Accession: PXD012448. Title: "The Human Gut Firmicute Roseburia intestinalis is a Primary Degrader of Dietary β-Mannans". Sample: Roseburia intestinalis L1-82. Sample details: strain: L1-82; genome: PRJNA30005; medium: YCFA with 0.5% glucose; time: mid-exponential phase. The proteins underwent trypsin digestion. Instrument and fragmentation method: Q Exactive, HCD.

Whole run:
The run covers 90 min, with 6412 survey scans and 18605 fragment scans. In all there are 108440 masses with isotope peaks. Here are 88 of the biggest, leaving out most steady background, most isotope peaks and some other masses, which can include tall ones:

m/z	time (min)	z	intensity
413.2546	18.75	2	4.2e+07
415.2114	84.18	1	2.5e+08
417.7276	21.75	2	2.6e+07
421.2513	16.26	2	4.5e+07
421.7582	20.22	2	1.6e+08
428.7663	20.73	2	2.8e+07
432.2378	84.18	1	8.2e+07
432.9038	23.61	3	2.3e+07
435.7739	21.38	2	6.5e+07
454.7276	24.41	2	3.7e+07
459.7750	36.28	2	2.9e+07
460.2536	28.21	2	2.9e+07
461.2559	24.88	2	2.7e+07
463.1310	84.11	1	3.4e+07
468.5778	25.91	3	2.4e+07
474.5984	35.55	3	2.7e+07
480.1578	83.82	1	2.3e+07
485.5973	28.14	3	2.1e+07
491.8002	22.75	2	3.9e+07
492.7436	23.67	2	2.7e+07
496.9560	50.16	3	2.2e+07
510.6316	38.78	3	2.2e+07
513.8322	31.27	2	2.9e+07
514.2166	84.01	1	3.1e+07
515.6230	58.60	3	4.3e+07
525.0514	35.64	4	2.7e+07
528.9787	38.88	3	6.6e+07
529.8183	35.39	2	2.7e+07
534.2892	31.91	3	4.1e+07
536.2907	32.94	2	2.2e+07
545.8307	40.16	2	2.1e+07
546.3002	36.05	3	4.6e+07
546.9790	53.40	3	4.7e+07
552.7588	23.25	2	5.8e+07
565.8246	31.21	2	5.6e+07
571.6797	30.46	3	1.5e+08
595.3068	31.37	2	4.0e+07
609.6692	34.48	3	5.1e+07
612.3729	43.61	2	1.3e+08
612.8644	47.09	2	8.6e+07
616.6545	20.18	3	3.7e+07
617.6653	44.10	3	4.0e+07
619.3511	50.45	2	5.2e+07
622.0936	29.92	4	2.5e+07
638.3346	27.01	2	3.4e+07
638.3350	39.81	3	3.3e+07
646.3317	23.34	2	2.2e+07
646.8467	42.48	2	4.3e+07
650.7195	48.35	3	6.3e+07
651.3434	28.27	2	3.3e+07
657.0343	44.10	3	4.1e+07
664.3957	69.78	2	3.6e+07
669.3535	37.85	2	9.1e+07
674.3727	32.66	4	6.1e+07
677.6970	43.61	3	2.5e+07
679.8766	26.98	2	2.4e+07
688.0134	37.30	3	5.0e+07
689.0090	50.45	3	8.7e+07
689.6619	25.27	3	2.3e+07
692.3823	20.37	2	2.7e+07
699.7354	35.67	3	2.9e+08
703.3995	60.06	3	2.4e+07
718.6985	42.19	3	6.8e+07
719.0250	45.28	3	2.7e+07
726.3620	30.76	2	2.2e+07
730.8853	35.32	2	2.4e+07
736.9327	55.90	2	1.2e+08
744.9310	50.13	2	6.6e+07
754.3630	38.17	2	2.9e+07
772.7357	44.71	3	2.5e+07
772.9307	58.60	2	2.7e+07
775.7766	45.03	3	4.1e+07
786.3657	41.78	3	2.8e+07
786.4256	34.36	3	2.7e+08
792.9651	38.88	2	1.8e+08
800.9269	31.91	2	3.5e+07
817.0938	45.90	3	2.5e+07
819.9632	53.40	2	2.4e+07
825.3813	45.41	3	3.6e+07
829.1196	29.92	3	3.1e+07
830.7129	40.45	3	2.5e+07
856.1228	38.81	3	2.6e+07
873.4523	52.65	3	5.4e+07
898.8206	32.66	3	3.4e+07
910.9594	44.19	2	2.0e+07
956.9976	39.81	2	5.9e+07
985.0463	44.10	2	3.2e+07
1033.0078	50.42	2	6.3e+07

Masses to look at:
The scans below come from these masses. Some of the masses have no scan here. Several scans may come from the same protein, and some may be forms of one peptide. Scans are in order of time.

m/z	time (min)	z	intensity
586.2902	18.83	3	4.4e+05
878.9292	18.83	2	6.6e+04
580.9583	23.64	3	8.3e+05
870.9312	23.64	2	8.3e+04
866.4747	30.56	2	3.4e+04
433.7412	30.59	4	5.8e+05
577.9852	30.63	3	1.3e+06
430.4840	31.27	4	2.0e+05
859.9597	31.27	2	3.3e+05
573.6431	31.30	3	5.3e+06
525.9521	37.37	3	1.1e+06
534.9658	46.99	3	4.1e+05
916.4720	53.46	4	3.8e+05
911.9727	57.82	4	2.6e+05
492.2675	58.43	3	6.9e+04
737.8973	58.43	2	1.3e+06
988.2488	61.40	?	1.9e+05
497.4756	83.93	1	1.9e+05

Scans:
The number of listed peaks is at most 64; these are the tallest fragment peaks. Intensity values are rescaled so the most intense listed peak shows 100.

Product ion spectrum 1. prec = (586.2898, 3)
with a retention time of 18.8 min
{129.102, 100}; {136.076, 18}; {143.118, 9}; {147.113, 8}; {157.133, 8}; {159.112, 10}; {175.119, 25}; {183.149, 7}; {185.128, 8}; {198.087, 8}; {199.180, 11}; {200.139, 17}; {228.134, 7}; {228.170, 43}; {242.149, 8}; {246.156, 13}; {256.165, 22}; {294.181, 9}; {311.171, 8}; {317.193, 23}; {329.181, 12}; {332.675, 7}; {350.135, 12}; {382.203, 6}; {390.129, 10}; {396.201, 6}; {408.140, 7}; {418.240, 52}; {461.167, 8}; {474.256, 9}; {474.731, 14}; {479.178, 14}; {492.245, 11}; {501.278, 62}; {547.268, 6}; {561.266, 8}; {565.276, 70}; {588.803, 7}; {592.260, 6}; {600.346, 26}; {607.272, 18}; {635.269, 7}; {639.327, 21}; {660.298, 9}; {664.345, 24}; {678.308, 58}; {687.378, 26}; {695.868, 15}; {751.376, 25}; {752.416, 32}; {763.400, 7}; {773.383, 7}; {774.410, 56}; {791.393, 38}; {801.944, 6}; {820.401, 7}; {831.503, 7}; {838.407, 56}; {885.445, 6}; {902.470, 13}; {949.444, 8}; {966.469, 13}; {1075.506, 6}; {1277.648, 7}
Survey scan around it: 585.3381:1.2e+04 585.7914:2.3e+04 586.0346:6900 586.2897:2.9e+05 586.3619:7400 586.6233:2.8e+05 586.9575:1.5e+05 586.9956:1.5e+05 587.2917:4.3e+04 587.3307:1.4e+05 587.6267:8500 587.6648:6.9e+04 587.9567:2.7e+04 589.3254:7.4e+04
Candidates:
1) AKEYDALQSSVM(ox)TAAR (confidence 99%)
Matched peaks:
imm Y	136.076
int(AL-CO)	157.133
y1	175.119
int(AL)	185.128
b2	200.139
int(LQ)	242.149
y2	246.156
b3-H2O	311.171
y3	317.193
b3	329.181
y6²⁺	332.675
int(YDA)	350.135
int(EYD-H2O)	390.129
b7²⁺	396.201
int(EYD)	408.140
y4	418.240
y9-H2O²⁺	474.731
int(EYDA)	479.178
b4	492.245
y5-CH4SO	501.278
y5	565.276
y6-CH4SO	600.346
b5	607.272
b6-H2O	660.298
y6	664.345
b6	678.308
y7-CH4SO	687.378
y7	751.376
a7	763.400
b7-H2O	773.383
y8-CH4SO	774.410
b7	791.393
y8-H2O	820.401
y8	838.407
y9-CH4SO	902.470
y9-NH3	949.444
y9	966.469
b10-H2O	1075.506

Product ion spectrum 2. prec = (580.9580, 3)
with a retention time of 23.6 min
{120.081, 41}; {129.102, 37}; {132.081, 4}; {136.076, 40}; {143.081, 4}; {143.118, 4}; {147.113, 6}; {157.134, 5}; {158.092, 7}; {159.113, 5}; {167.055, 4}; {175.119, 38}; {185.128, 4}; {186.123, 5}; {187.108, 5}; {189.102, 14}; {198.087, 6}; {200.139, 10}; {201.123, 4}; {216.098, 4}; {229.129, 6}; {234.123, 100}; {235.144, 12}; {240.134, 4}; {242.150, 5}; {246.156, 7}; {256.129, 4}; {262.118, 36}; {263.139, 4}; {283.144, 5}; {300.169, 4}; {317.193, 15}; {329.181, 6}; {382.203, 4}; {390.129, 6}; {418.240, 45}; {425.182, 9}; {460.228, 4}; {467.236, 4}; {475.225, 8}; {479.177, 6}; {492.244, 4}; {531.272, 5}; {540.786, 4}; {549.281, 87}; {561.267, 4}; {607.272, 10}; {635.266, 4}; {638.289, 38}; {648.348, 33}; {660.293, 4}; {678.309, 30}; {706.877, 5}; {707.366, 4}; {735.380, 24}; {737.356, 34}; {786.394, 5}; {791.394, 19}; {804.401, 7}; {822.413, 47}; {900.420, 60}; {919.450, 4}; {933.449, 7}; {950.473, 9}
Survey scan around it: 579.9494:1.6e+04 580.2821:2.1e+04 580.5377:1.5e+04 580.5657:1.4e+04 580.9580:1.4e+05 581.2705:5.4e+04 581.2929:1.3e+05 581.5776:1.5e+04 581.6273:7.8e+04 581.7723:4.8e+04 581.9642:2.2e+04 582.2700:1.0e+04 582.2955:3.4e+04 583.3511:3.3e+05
Relative to scan 1, the neutral mass is about 16.00 Da lighter. Recurring here: scan 1's b4, b5, b6, b7, y1, y2, y3 and y4. Moved by the same mass: scan 1's y5 to 549.281, y6 to 648.348, y7 to 735.380, y8 to 822.413, y9 to 950.473.
Candidates:
1) AKEYDALQSSVMTAAR (confidence 99%)
Matched peaks:
imm Y	136.076
int(AA)	143.081
int(AL-CO)	157.134
y1-NH3	158.092
int(SV-CO)	159.113
y1	175.119
int(AL)	185.128
int(SV)	187.108
int(QS-H2O)	198.087
b2	200.139
int(QS)	216.098
y2-NH3	229.129
int(LQ)	242.150
y2	246.156
y3-NH3	300.169
y3	317.193
b3	329.181
y4	418.240
b8²⁺	460.228
int(EYDA)	479.177
b4	492.244
y5-H2O	531.272
y5	549.281
b5	607.272
y6	648.348
b6-H2O	660.293
b6	678.309
y7	735.380
b7	791.394
y8-H2O	804.401
y8	822.413
b8	919.450
y9-NH3	933.449
y9	950.473

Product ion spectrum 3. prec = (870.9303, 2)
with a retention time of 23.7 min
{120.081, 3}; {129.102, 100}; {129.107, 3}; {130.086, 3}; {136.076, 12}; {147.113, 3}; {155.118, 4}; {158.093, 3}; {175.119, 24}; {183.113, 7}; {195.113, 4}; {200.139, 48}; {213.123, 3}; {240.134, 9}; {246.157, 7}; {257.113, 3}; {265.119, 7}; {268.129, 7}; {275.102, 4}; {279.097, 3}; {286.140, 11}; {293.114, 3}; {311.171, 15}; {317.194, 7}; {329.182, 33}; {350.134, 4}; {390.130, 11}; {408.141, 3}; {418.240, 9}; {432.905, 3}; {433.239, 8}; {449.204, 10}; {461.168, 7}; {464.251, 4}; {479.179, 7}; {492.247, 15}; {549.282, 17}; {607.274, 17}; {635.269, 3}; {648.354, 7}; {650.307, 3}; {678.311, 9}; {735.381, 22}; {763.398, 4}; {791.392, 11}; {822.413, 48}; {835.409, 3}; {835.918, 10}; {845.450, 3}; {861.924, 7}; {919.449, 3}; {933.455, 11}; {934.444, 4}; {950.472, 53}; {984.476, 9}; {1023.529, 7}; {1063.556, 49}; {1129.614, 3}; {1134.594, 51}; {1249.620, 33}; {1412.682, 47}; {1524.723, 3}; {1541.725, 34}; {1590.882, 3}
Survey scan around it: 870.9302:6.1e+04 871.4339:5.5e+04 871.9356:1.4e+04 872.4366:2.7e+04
The same neutral mass as scan 2, in a different charge state and at about the same time. Recurring here: scan 2's y2, y3, y4, y5, y6, y7, y8 and y9.
Candidates:
1) AKEYDALQSSVMTAAR (confidence 99%)
Matched peaks:
imm Y	136.076
y1-NH3	158.093
y1	175.119
b2-NH3	183.113
b2	200.139
y2	246.157
int(EY-CO)	265.119
int(EY-H2O)	275.102
int(YD)	279.097
int(EY)	293.114
b3-H2O	311.171
y3	317.194
b3	329.182
int(YDA)	350.134
int(EYD-H2O)	390.130
int(EYD)	408.141
y4	418.240
a4	464.251
int(EYDA)	479.179
b4	492.247
y5	549.282
b5	607.274
y6	648.354
b6	678.311
y7	735.381
a7	763.398
b7	791.392
y8	822.413
y15²⁺	835.409
precursor-H2O²⁺	861.924
b8	919.449
y9	950.472
y10	1063.556
y11	1134.594
y12	1249.620
y13	1412.682
y14	1541.725

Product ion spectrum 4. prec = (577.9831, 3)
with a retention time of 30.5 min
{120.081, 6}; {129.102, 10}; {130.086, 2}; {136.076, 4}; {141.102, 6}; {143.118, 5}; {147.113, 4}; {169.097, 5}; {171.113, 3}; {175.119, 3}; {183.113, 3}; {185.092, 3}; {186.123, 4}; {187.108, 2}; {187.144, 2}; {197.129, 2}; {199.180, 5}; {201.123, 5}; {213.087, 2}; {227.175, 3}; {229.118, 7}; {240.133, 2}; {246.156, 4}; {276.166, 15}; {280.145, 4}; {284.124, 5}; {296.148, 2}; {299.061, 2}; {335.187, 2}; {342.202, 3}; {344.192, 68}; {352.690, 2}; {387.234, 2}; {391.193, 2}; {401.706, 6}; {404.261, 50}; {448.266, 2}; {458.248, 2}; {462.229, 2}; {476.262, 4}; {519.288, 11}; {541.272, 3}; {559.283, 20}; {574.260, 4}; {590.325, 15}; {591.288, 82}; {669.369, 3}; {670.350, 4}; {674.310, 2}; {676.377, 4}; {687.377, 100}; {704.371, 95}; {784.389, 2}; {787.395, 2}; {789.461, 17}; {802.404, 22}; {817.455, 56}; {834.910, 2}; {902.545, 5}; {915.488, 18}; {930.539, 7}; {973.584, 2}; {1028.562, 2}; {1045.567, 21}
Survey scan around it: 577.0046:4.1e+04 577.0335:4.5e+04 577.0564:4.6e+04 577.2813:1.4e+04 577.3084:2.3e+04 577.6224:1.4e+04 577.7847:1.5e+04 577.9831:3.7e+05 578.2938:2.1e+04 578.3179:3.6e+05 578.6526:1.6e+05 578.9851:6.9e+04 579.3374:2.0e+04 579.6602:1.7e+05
Candidates:
1) RGYVDLILDPADTRK (confidence 99%)
Matched peaks:
y1-H2O	129.102
y1-NH3	130.086
imm Y	136.076
int(PA-CO)	141.102
y1	147.113
int(PA)	169.097
int(DP-CO)	185.092
int(LI-CO)	199.180
int(DL-CO)	201.123
int(DP)	213.087
int(LI)	227.175
int(DL)	229.118
int(DPA)	284.124
b5²⁺	296.148
y6-H2O²⁺	335.187
int(DLI)	342.202
y6²⁺	344.192
b6²⁺	352.690
y3-NH3	387.234
y7²⁺	401.706
y3	404.261
a4	448.266
y8²⁺	458.248
b4	476.262
y4	519.288
int(PADTR)	541.272
b5-NH3	574.260
y5	590.325
b5	591.288
y6-H2O	669.369
y6-NH3	670.350
a6	676.377
y6	687.377
b6	704.371
y7-H2O	784.389
a7	789.461
y7	802.404
b7	817.455
a8	902.545
y8	915.488
b8	930.539
b9	1045.567

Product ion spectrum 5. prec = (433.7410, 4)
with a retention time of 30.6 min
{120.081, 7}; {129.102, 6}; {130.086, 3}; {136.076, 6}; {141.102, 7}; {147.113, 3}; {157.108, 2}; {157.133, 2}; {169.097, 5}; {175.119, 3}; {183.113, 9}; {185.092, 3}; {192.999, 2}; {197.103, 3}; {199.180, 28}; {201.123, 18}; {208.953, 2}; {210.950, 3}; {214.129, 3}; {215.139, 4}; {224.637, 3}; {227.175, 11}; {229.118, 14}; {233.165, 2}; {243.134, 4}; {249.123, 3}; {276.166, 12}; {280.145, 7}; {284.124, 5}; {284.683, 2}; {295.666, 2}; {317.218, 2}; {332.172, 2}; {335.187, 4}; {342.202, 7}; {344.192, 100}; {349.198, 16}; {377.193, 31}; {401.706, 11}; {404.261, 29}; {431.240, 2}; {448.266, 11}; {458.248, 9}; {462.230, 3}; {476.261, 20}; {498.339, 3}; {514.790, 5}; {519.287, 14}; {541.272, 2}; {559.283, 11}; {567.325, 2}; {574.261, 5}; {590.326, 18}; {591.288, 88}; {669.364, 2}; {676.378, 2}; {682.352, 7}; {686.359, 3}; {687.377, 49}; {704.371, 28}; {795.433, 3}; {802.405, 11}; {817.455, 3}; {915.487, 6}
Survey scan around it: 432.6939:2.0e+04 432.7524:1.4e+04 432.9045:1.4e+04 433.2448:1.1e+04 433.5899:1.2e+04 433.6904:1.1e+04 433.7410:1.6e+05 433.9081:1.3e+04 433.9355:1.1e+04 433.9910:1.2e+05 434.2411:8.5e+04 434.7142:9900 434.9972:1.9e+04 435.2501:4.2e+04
Same neutral mass as scan 4, in a different charge state and at about the same time. Shared peaks include that scan's y4, y5, y6, y6²⁺, y7, y7²⁺, y8 and y8²⁺.
Candidates:
1) RGYVDLILDPADTRK (confidence 99%)
Matched peaks:
y1-H2O	129.102
y1-NH3	130.086
imm Y	136.076
int(PA-CO)	141.102
y1	147.113
int(PA)	169.097
b2-NH3	197.103
int(LI-CO)	199.180
int(DL-CO)	201.123
b2	214.129
int(LI)	227.175
int(DL)	229.118
int(DPA)	284.124
y5²⁺	295.666
y6-H2O²⁺	335.187
int(DLI)	342.202
y6²⁺	344.192
a3	349.198
b3	377.193
y7²⁺	401.706
y3	404.261
a4	448.266
y8²⁺	458.248
b4	476.261
y9²⁺	514.790
y4	519.287
int(PADTR)	541.272
b5-NH3	574.261
y5	590.326
b5	591.288
y6-H2O	669.364
a6	676.378
b6-H2O	686.359
y6	687.377
b6	704.371
y7	802.405
b7	817.455
y8	915.487

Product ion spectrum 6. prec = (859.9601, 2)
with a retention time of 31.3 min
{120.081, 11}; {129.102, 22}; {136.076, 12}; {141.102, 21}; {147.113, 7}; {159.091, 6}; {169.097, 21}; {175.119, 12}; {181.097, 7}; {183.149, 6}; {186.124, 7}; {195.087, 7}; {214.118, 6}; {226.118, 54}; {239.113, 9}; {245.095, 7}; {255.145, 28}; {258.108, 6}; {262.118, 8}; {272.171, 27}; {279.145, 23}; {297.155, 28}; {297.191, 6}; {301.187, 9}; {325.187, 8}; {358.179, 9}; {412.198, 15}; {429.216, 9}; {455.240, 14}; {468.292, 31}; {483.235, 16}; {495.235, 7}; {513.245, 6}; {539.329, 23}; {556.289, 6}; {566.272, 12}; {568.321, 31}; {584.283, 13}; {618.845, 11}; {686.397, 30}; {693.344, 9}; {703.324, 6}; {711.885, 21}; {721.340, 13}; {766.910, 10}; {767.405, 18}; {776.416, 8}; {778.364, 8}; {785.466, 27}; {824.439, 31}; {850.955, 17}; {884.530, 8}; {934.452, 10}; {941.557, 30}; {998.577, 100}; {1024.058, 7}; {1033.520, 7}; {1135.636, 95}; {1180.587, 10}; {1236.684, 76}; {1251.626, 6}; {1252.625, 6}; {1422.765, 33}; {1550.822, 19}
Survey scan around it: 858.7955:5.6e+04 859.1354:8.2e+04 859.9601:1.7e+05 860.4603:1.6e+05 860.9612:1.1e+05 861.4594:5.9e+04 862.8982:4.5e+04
Candidates:
1) APQWTHGGVVFAPVPR (confidence 99%)
Matched peaks:
imm F	120.081
a2	141.102
imm W	159.091
b2	169.097
y1	175.119
int(HG)	195.087
int(GGV)	214.118
int(PQ)	226.118
int(TH)	239.113
y2-NH3	255.145
y2	272.171
b3-H2O	279.145
b3	297.155
int(PQW)	412.198
a4	455.240
y4	468.292
b4	483.235
int(PQWT)	513.245
y5	539.329
a5	556.289
b5-H2O	566.272
y11²⁺	568.321
b5	584.283
y12²⁺	618.845
y6	686.397
a6	693.344
b6-H2O	703.324
y13²⁺	711.885
b6	721.340
y14-H2O²⁺	766.910
y14-NH3²⁺	767.405
b7	778.364
y7	785.466
y15²⁺	824.439
precursor-H2O²⁺	850.955
y8	884.530
b9	934.452
y9	941.557
y10	998.577
b10	1033.520
y11	1135.636
b11	1180.587
y12	1236.684
b12	1251.626
b12 isotope	1252.625
y13	1422.765
y14	1550.822

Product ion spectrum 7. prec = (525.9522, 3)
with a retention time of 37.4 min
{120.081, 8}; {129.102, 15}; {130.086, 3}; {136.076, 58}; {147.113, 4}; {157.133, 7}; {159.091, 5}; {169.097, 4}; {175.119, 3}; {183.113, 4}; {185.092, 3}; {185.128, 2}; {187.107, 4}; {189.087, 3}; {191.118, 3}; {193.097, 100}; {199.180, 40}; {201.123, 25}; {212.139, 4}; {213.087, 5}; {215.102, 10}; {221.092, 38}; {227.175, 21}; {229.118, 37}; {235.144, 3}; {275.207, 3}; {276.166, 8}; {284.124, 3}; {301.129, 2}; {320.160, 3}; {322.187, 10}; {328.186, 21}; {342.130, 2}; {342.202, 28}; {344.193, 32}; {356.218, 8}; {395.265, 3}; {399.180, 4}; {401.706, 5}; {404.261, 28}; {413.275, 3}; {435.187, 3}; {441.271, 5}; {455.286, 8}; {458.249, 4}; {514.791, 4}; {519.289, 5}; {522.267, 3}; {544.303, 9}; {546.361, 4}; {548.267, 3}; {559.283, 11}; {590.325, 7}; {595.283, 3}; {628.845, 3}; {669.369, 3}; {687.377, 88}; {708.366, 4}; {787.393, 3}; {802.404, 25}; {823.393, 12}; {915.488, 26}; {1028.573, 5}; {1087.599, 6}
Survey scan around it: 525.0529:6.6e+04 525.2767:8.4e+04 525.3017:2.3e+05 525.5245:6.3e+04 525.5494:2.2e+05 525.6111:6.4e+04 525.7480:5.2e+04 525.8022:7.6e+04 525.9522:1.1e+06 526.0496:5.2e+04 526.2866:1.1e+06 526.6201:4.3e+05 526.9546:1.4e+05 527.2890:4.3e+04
Compared with scan 4, this peptide measures about 156.09 Da lighter. Shared peaks include scan 4's y4, y5, y6, y6²⁺, y7, y7²⁺, y8 and y8²⁺. Moved by the same mass: that scan's b4 to 320.160 (b3 here), b5 to 435.187 (b4 here), b6 to 548.267 (b5 here).
Candidates:
1) GYVDLILDPADTRK (confidence 99%)
Matched peaks:
y1-H2O	129.102
y1-NH3	130.086
imm Y	136.076
y1	147.113
int(PA)	169.097
int(DP-CO)	185.092
int(VD-CO)	187.107
a2	193.097
int(DL-CO)	201.123
int(DP)	213.087
int(VD)	215.102
b2	221.092
int(DL)	229.118
int(DPA)	284.124
b3	320.160
int(VDL)	328.186
int(DLI)	342.202
y6²⁺	344.193
y7²⁺	401.706
y3	404.261
b4	435.187
int(VDLI)	441.271
y8²⁺	458.249
y9²⁺	514.791
y4	519.289
b5	548.267
y5	590.325
y11²⁺	628.845
y6-H2O	669.369
y6	687.377
y7	802.404
y8	915.488
y9	1028.573
Looks chimeric with: LIEVIAGVNTPDETVSAIKK/4 at m/z 525.05, with b2 227.175, y2 275.207, b3 356.218, b4 455.286, y5 546.361, y10 1087.599

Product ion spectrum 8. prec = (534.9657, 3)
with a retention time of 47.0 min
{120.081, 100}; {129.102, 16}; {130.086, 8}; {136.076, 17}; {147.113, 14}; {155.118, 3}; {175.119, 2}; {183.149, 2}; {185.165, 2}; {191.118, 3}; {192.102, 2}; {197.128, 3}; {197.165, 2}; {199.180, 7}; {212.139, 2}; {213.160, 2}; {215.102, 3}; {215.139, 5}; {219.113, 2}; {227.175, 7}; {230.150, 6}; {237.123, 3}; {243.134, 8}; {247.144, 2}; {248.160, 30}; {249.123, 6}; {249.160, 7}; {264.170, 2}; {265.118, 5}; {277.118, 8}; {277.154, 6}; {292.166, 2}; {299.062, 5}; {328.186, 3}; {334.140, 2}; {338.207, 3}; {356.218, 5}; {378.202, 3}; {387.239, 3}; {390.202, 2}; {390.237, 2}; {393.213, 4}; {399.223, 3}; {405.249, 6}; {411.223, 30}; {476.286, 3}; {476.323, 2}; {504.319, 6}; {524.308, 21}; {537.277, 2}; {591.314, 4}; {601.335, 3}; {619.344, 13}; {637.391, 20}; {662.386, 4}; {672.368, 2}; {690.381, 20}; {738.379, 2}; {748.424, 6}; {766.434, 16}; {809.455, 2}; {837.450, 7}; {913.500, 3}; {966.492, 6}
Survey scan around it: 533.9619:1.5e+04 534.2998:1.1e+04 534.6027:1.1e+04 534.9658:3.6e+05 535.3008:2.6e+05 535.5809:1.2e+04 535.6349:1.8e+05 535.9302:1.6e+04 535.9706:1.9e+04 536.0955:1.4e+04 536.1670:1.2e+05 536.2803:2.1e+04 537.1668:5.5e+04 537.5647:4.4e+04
Candidates:
1) KYLVDAFELLYTK (confidence 99%)
Matched peaks:
imm F	120.081
y1-H2O	129.102
y1-NH3	130.086
imm Y	136.076
y1	147.113
int(LV-CO)	185.165
int(AF-CO)	191.118
int(LL-CO)	199.180
int(LV)	213.160
int(VD)	215.102
int(EL-CO)	215.139
int(AF)	219.113
int(LL)	227.175
y2-H2O	230.150
int(YT-CO)	237.123
int(EL)	243.134
y2	248.160
int(FE-CO)	249.123
int(YL-CO)	249.160
a2	264.170
int(YT)	265.118
int(FE)	277.118
int(YL)	277.154
b2	292.166
int(LVD)	328.186
int(DAF)	334.140
int(ELL-H2O)	338.207
int(ELL)	356.218
int(LYT)	378.202
b3-H2O	387.239
int(FEL)	390.202
int(LLY)	390.237
y3-H2O	393.213
int(LVDA)	399.223
b3	405.249
y3	411.223
a4	476.323
b4	504.319
y4	524.308
b5-H2O	601.335
b5	619.344
y5	637.391
a6	662.386
b6-H2O	672.368
b6	690.381
y6-H2O	748.424
y6	766.434
a7	809.455
b7	837.450
y7	913.500
b8	966.492

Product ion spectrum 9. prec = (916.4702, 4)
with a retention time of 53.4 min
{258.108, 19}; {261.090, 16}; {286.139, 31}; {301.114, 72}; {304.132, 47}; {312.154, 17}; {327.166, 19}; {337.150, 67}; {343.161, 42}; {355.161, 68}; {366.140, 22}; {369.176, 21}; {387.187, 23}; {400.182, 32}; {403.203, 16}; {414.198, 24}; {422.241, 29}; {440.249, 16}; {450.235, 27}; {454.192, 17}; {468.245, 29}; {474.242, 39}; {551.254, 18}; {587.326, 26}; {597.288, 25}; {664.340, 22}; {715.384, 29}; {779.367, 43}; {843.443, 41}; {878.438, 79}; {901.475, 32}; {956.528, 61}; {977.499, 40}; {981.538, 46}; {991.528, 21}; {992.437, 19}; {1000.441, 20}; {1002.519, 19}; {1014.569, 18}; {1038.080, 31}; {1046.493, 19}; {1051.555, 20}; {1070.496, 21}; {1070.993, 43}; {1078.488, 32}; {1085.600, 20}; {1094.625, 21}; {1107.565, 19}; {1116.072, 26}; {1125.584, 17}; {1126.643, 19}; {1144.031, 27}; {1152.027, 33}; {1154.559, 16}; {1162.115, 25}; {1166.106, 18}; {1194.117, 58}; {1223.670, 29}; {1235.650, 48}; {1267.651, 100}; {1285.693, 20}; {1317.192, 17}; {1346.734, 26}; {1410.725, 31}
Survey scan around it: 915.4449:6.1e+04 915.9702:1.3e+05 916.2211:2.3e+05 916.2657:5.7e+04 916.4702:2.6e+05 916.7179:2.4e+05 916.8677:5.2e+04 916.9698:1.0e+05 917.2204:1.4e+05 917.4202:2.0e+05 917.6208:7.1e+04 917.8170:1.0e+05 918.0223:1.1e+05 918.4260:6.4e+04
Candidates:
1) EVGSLELNDAVFGVEVNEHLVHM(ox)AVLQQLANNR via the M+2 peak (confidence 80%)
2) EVGSLELN(deam)DAVFGVEVNEHLVHM(ox)AVLQQLANNR via the M+1 peak (confidence 10%)
Deamidation and a 13C precursor both add about 1 Da.
Matched peaks, assuming the first:
b3	286.139
int(NDA)	301.114
int(LND)	343.161
b4-H2O	355.161
int(GSLE)	387.187
int(NDAV)	400.182
y3	403.203
int(LNDA)	414.198
b5-H2O	468.245
y4	474.242
y5	587.326
b6-H2O	597.288
y6	715.384
y7	843.443
y8	956.528
y18²⁺	1051.555
y19-NH3²⁺	1107.565
y19²⁺	1116.072
y10	1126.643
y21-CH4SO²⁺	1162.115
y21²⁺	1194.117
y22-CH4SO²⁺	1235.650
y22²⁺	1267.651
y23²⁺	1317.192
y12-CH4SO	1346.734
y12	1410.725

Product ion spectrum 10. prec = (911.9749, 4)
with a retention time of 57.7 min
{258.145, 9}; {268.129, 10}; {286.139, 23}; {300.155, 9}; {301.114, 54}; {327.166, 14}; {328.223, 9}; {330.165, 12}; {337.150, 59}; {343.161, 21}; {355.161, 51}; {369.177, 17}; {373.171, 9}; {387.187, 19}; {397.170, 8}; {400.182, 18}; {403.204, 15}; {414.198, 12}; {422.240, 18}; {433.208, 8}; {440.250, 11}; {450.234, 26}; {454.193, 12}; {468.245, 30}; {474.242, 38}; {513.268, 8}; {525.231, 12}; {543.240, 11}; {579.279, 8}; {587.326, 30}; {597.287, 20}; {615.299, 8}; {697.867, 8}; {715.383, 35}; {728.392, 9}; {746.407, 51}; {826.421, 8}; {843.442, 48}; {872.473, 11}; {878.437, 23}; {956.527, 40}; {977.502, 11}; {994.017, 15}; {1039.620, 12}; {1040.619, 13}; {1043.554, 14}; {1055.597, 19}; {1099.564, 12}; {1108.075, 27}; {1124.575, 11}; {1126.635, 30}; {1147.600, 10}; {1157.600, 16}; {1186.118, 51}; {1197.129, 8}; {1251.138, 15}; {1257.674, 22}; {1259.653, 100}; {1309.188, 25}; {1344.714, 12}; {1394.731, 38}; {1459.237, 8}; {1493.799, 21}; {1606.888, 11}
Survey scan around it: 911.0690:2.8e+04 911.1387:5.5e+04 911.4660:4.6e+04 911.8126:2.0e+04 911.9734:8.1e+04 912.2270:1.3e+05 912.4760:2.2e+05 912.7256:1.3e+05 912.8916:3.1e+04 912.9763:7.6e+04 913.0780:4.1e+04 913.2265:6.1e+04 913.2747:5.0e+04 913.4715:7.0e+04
Candidates:
1) EVGSLELNDAVFGVEVNEHLVHMAVLQQLANNR (confidence 99%)
Matched peaks:
a3	258.145
b3-H2O	268.129
b3	286.139
int(NDA)	301.114
int(SLE)	330.165
int(LND)	343.161
b4-H2O	355.161
b4	373.171
int(GSLE)	387.187
int(NDAV)	400.182
y3	403.204
int(LNDA)	414.198
int(DAVF)	433.208
b5-H2O	468.245
y4	474.242
y5	587.326
b6-H2O	597.287
b6	615.299
y12²⁺	697.867
y6	715.383
y7-NH3	826.421
y7	843.442
y15²⁺	872.473
y8	956.527
b27³⁺	977.502
y17²⁺	994.017
y18²⁺	1043.554
y9	1055.597
y19-NH3²⁺	1099.564
y19²⁺	1108.075
y10	1126.635
y20²⁺	1157.600
y21²⁺	1186.118
y22-NH3²⁺	1251.138
y11	1257.674
y22²⁺	1259.653
y23²⁺	1309.188
y24²⁺	1344.714
y12	1394.731
y26²⁺	1459.237
y13	1493.799
y14	1606.888

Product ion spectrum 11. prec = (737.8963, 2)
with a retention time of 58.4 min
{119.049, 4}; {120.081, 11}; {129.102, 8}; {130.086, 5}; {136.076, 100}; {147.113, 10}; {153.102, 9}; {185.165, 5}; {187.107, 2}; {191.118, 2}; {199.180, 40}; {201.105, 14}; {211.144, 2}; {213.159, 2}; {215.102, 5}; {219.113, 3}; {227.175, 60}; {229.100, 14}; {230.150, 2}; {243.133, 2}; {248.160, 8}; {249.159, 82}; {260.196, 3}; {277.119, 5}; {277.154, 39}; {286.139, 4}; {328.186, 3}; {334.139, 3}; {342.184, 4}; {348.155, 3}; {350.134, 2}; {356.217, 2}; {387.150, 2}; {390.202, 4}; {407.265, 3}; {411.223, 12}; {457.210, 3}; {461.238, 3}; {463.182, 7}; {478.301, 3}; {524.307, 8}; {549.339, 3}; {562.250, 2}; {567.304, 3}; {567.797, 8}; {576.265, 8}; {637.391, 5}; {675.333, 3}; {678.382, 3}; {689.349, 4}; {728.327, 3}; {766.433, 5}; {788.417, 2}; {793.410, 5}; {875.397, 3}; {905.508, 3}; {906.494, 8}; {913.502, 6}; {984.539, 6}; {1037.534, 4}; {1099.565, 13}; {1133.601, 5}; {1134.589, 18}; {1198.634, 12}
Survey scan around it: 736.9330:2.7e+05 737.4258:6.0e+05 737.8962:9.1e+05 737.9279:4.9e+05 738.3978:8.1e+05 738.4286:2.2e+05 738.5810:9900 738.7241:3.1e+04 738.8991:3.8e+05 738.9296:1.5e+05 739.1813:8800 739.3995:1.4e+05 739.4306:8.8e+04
Against scan 8, the neutral mass is about 128.10 Da lighter. Recurring here: scan 8's y1, y2, y3, y4, y5, y6 and y7. Shifted by that mass: that scan's b3 to 277.154 (b2 here).
Candidates:
1) YLVDAFELLYTK (confidence 99%)
Matched peaks:
imm F	120.081
y1-H2O	129.102
y1-NH3	130.086
imm Y	136.076
y1	147.113
int(LV-CO)	185.165
int(VD-CO)	187.107
int(AF-CO)	191.118
int(LV)	213.159
int(VD)	215.102
int(AF)	219.113
y2-H2O	230.150
int(EL)	243.133
y2	248.160
a2	249.159
int(FE)	277.119
b2	277.154
int(VDA)	286.139
int(LVD)	328.186
int(DAF)	334.139
int(AFE)	348.155
int(ELL)	356.217
int(FEL)	390.202
y3	411.223
int(AFEL)	461.238
int(DAFE)	463.182
y4	524.307
y5	637.391
y6	766.433
y7	913.502
y8	984.539
y9	1099.565
y10	1198.634
Looks chimeric with: ILIPMINEAAFIK/2 at m/z 736.93, with b2 227.175, y2 260.196, y3 407.265, y4 478.301, y5 549.339, y6 678.382, y8 905.508, y10 1133.601

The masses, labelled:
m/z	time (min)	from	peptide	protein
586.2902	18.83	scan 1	AKEYDALQSSVM(ox)TAAR	Carboxyl transferase domain protein (C7GDI9)
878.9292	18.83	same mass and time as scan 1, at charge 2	AKEYDALQSSVM(ox)TAAR	Carboxyl transferase domain protein (C7GDI9)
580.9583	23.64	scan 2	AKEYDALQSSVMTAAR	Carboxyl transferase domain protein (C7GDI9)
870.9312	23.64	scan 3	AKEYDALQSSVMTAAR	Carboxyl transferase domain protein (C7GDI9)
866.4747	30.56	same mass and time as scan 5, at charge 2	RGYVDLILDPADTRK	Carboxyl transferase domain protein (C7GDI9)
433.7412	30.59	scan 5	RGYVDLILDPADTRK	Carboxyl transferase domain protein (C7GDI9)
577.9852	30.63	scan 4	RGYVDLILDPADTRK	Carboxyl transferase domain protein (C7GDI9)
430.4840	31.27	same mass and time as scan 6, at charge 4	APQWTHGGVVFAPVPR	rplD
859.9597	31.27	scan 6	APQWTHGGVVFAPVPR	rplD
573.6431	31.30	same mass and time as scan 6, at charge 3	APQWTHGGVVFAPVPR	rplD
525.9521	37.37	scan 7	GYVDLILDPADTRK	Carboxyl transferase domain protein (C7GDI9)
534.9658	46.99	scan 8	KYLVDAFELLYTK	Carboxyl transferase domain protein (C7GDI9)
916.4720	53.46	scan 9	EVGSLELNDAVFGVEVNEHLVHM(ox)AVLQQLANNR via the M+2 peak (uncertain)	rplD
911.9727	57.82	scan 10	EVGSLELNDAVFGVEVNEHLVHMAVLQQLANNR	rplD
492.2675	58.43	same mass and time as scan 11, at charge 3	YLVDAFELLYTK	Carboxyl transferase domain protein (C7GDI9)
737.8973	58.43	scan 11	YLVDAFELLYTK	Carboxyl transferase domain protein (C7GDI9)
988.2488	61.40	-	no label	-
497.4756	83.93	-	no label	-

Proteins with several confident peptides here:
- Scans 1, 2, 3, 4, 5, 7, 8 and 11: 5 peptides of Carboxyl transferase domain protein (ROSINTL182_07990, C7GDI9). These scans cover residues 441-483 of its 495 residues.
- Scans 6, 9 and 10: 2 peptides of Large ribosomal subunit protein uL4 (rplD, C7GD04). These scans cover residues 13-45 and 80-95 of its 206 residues.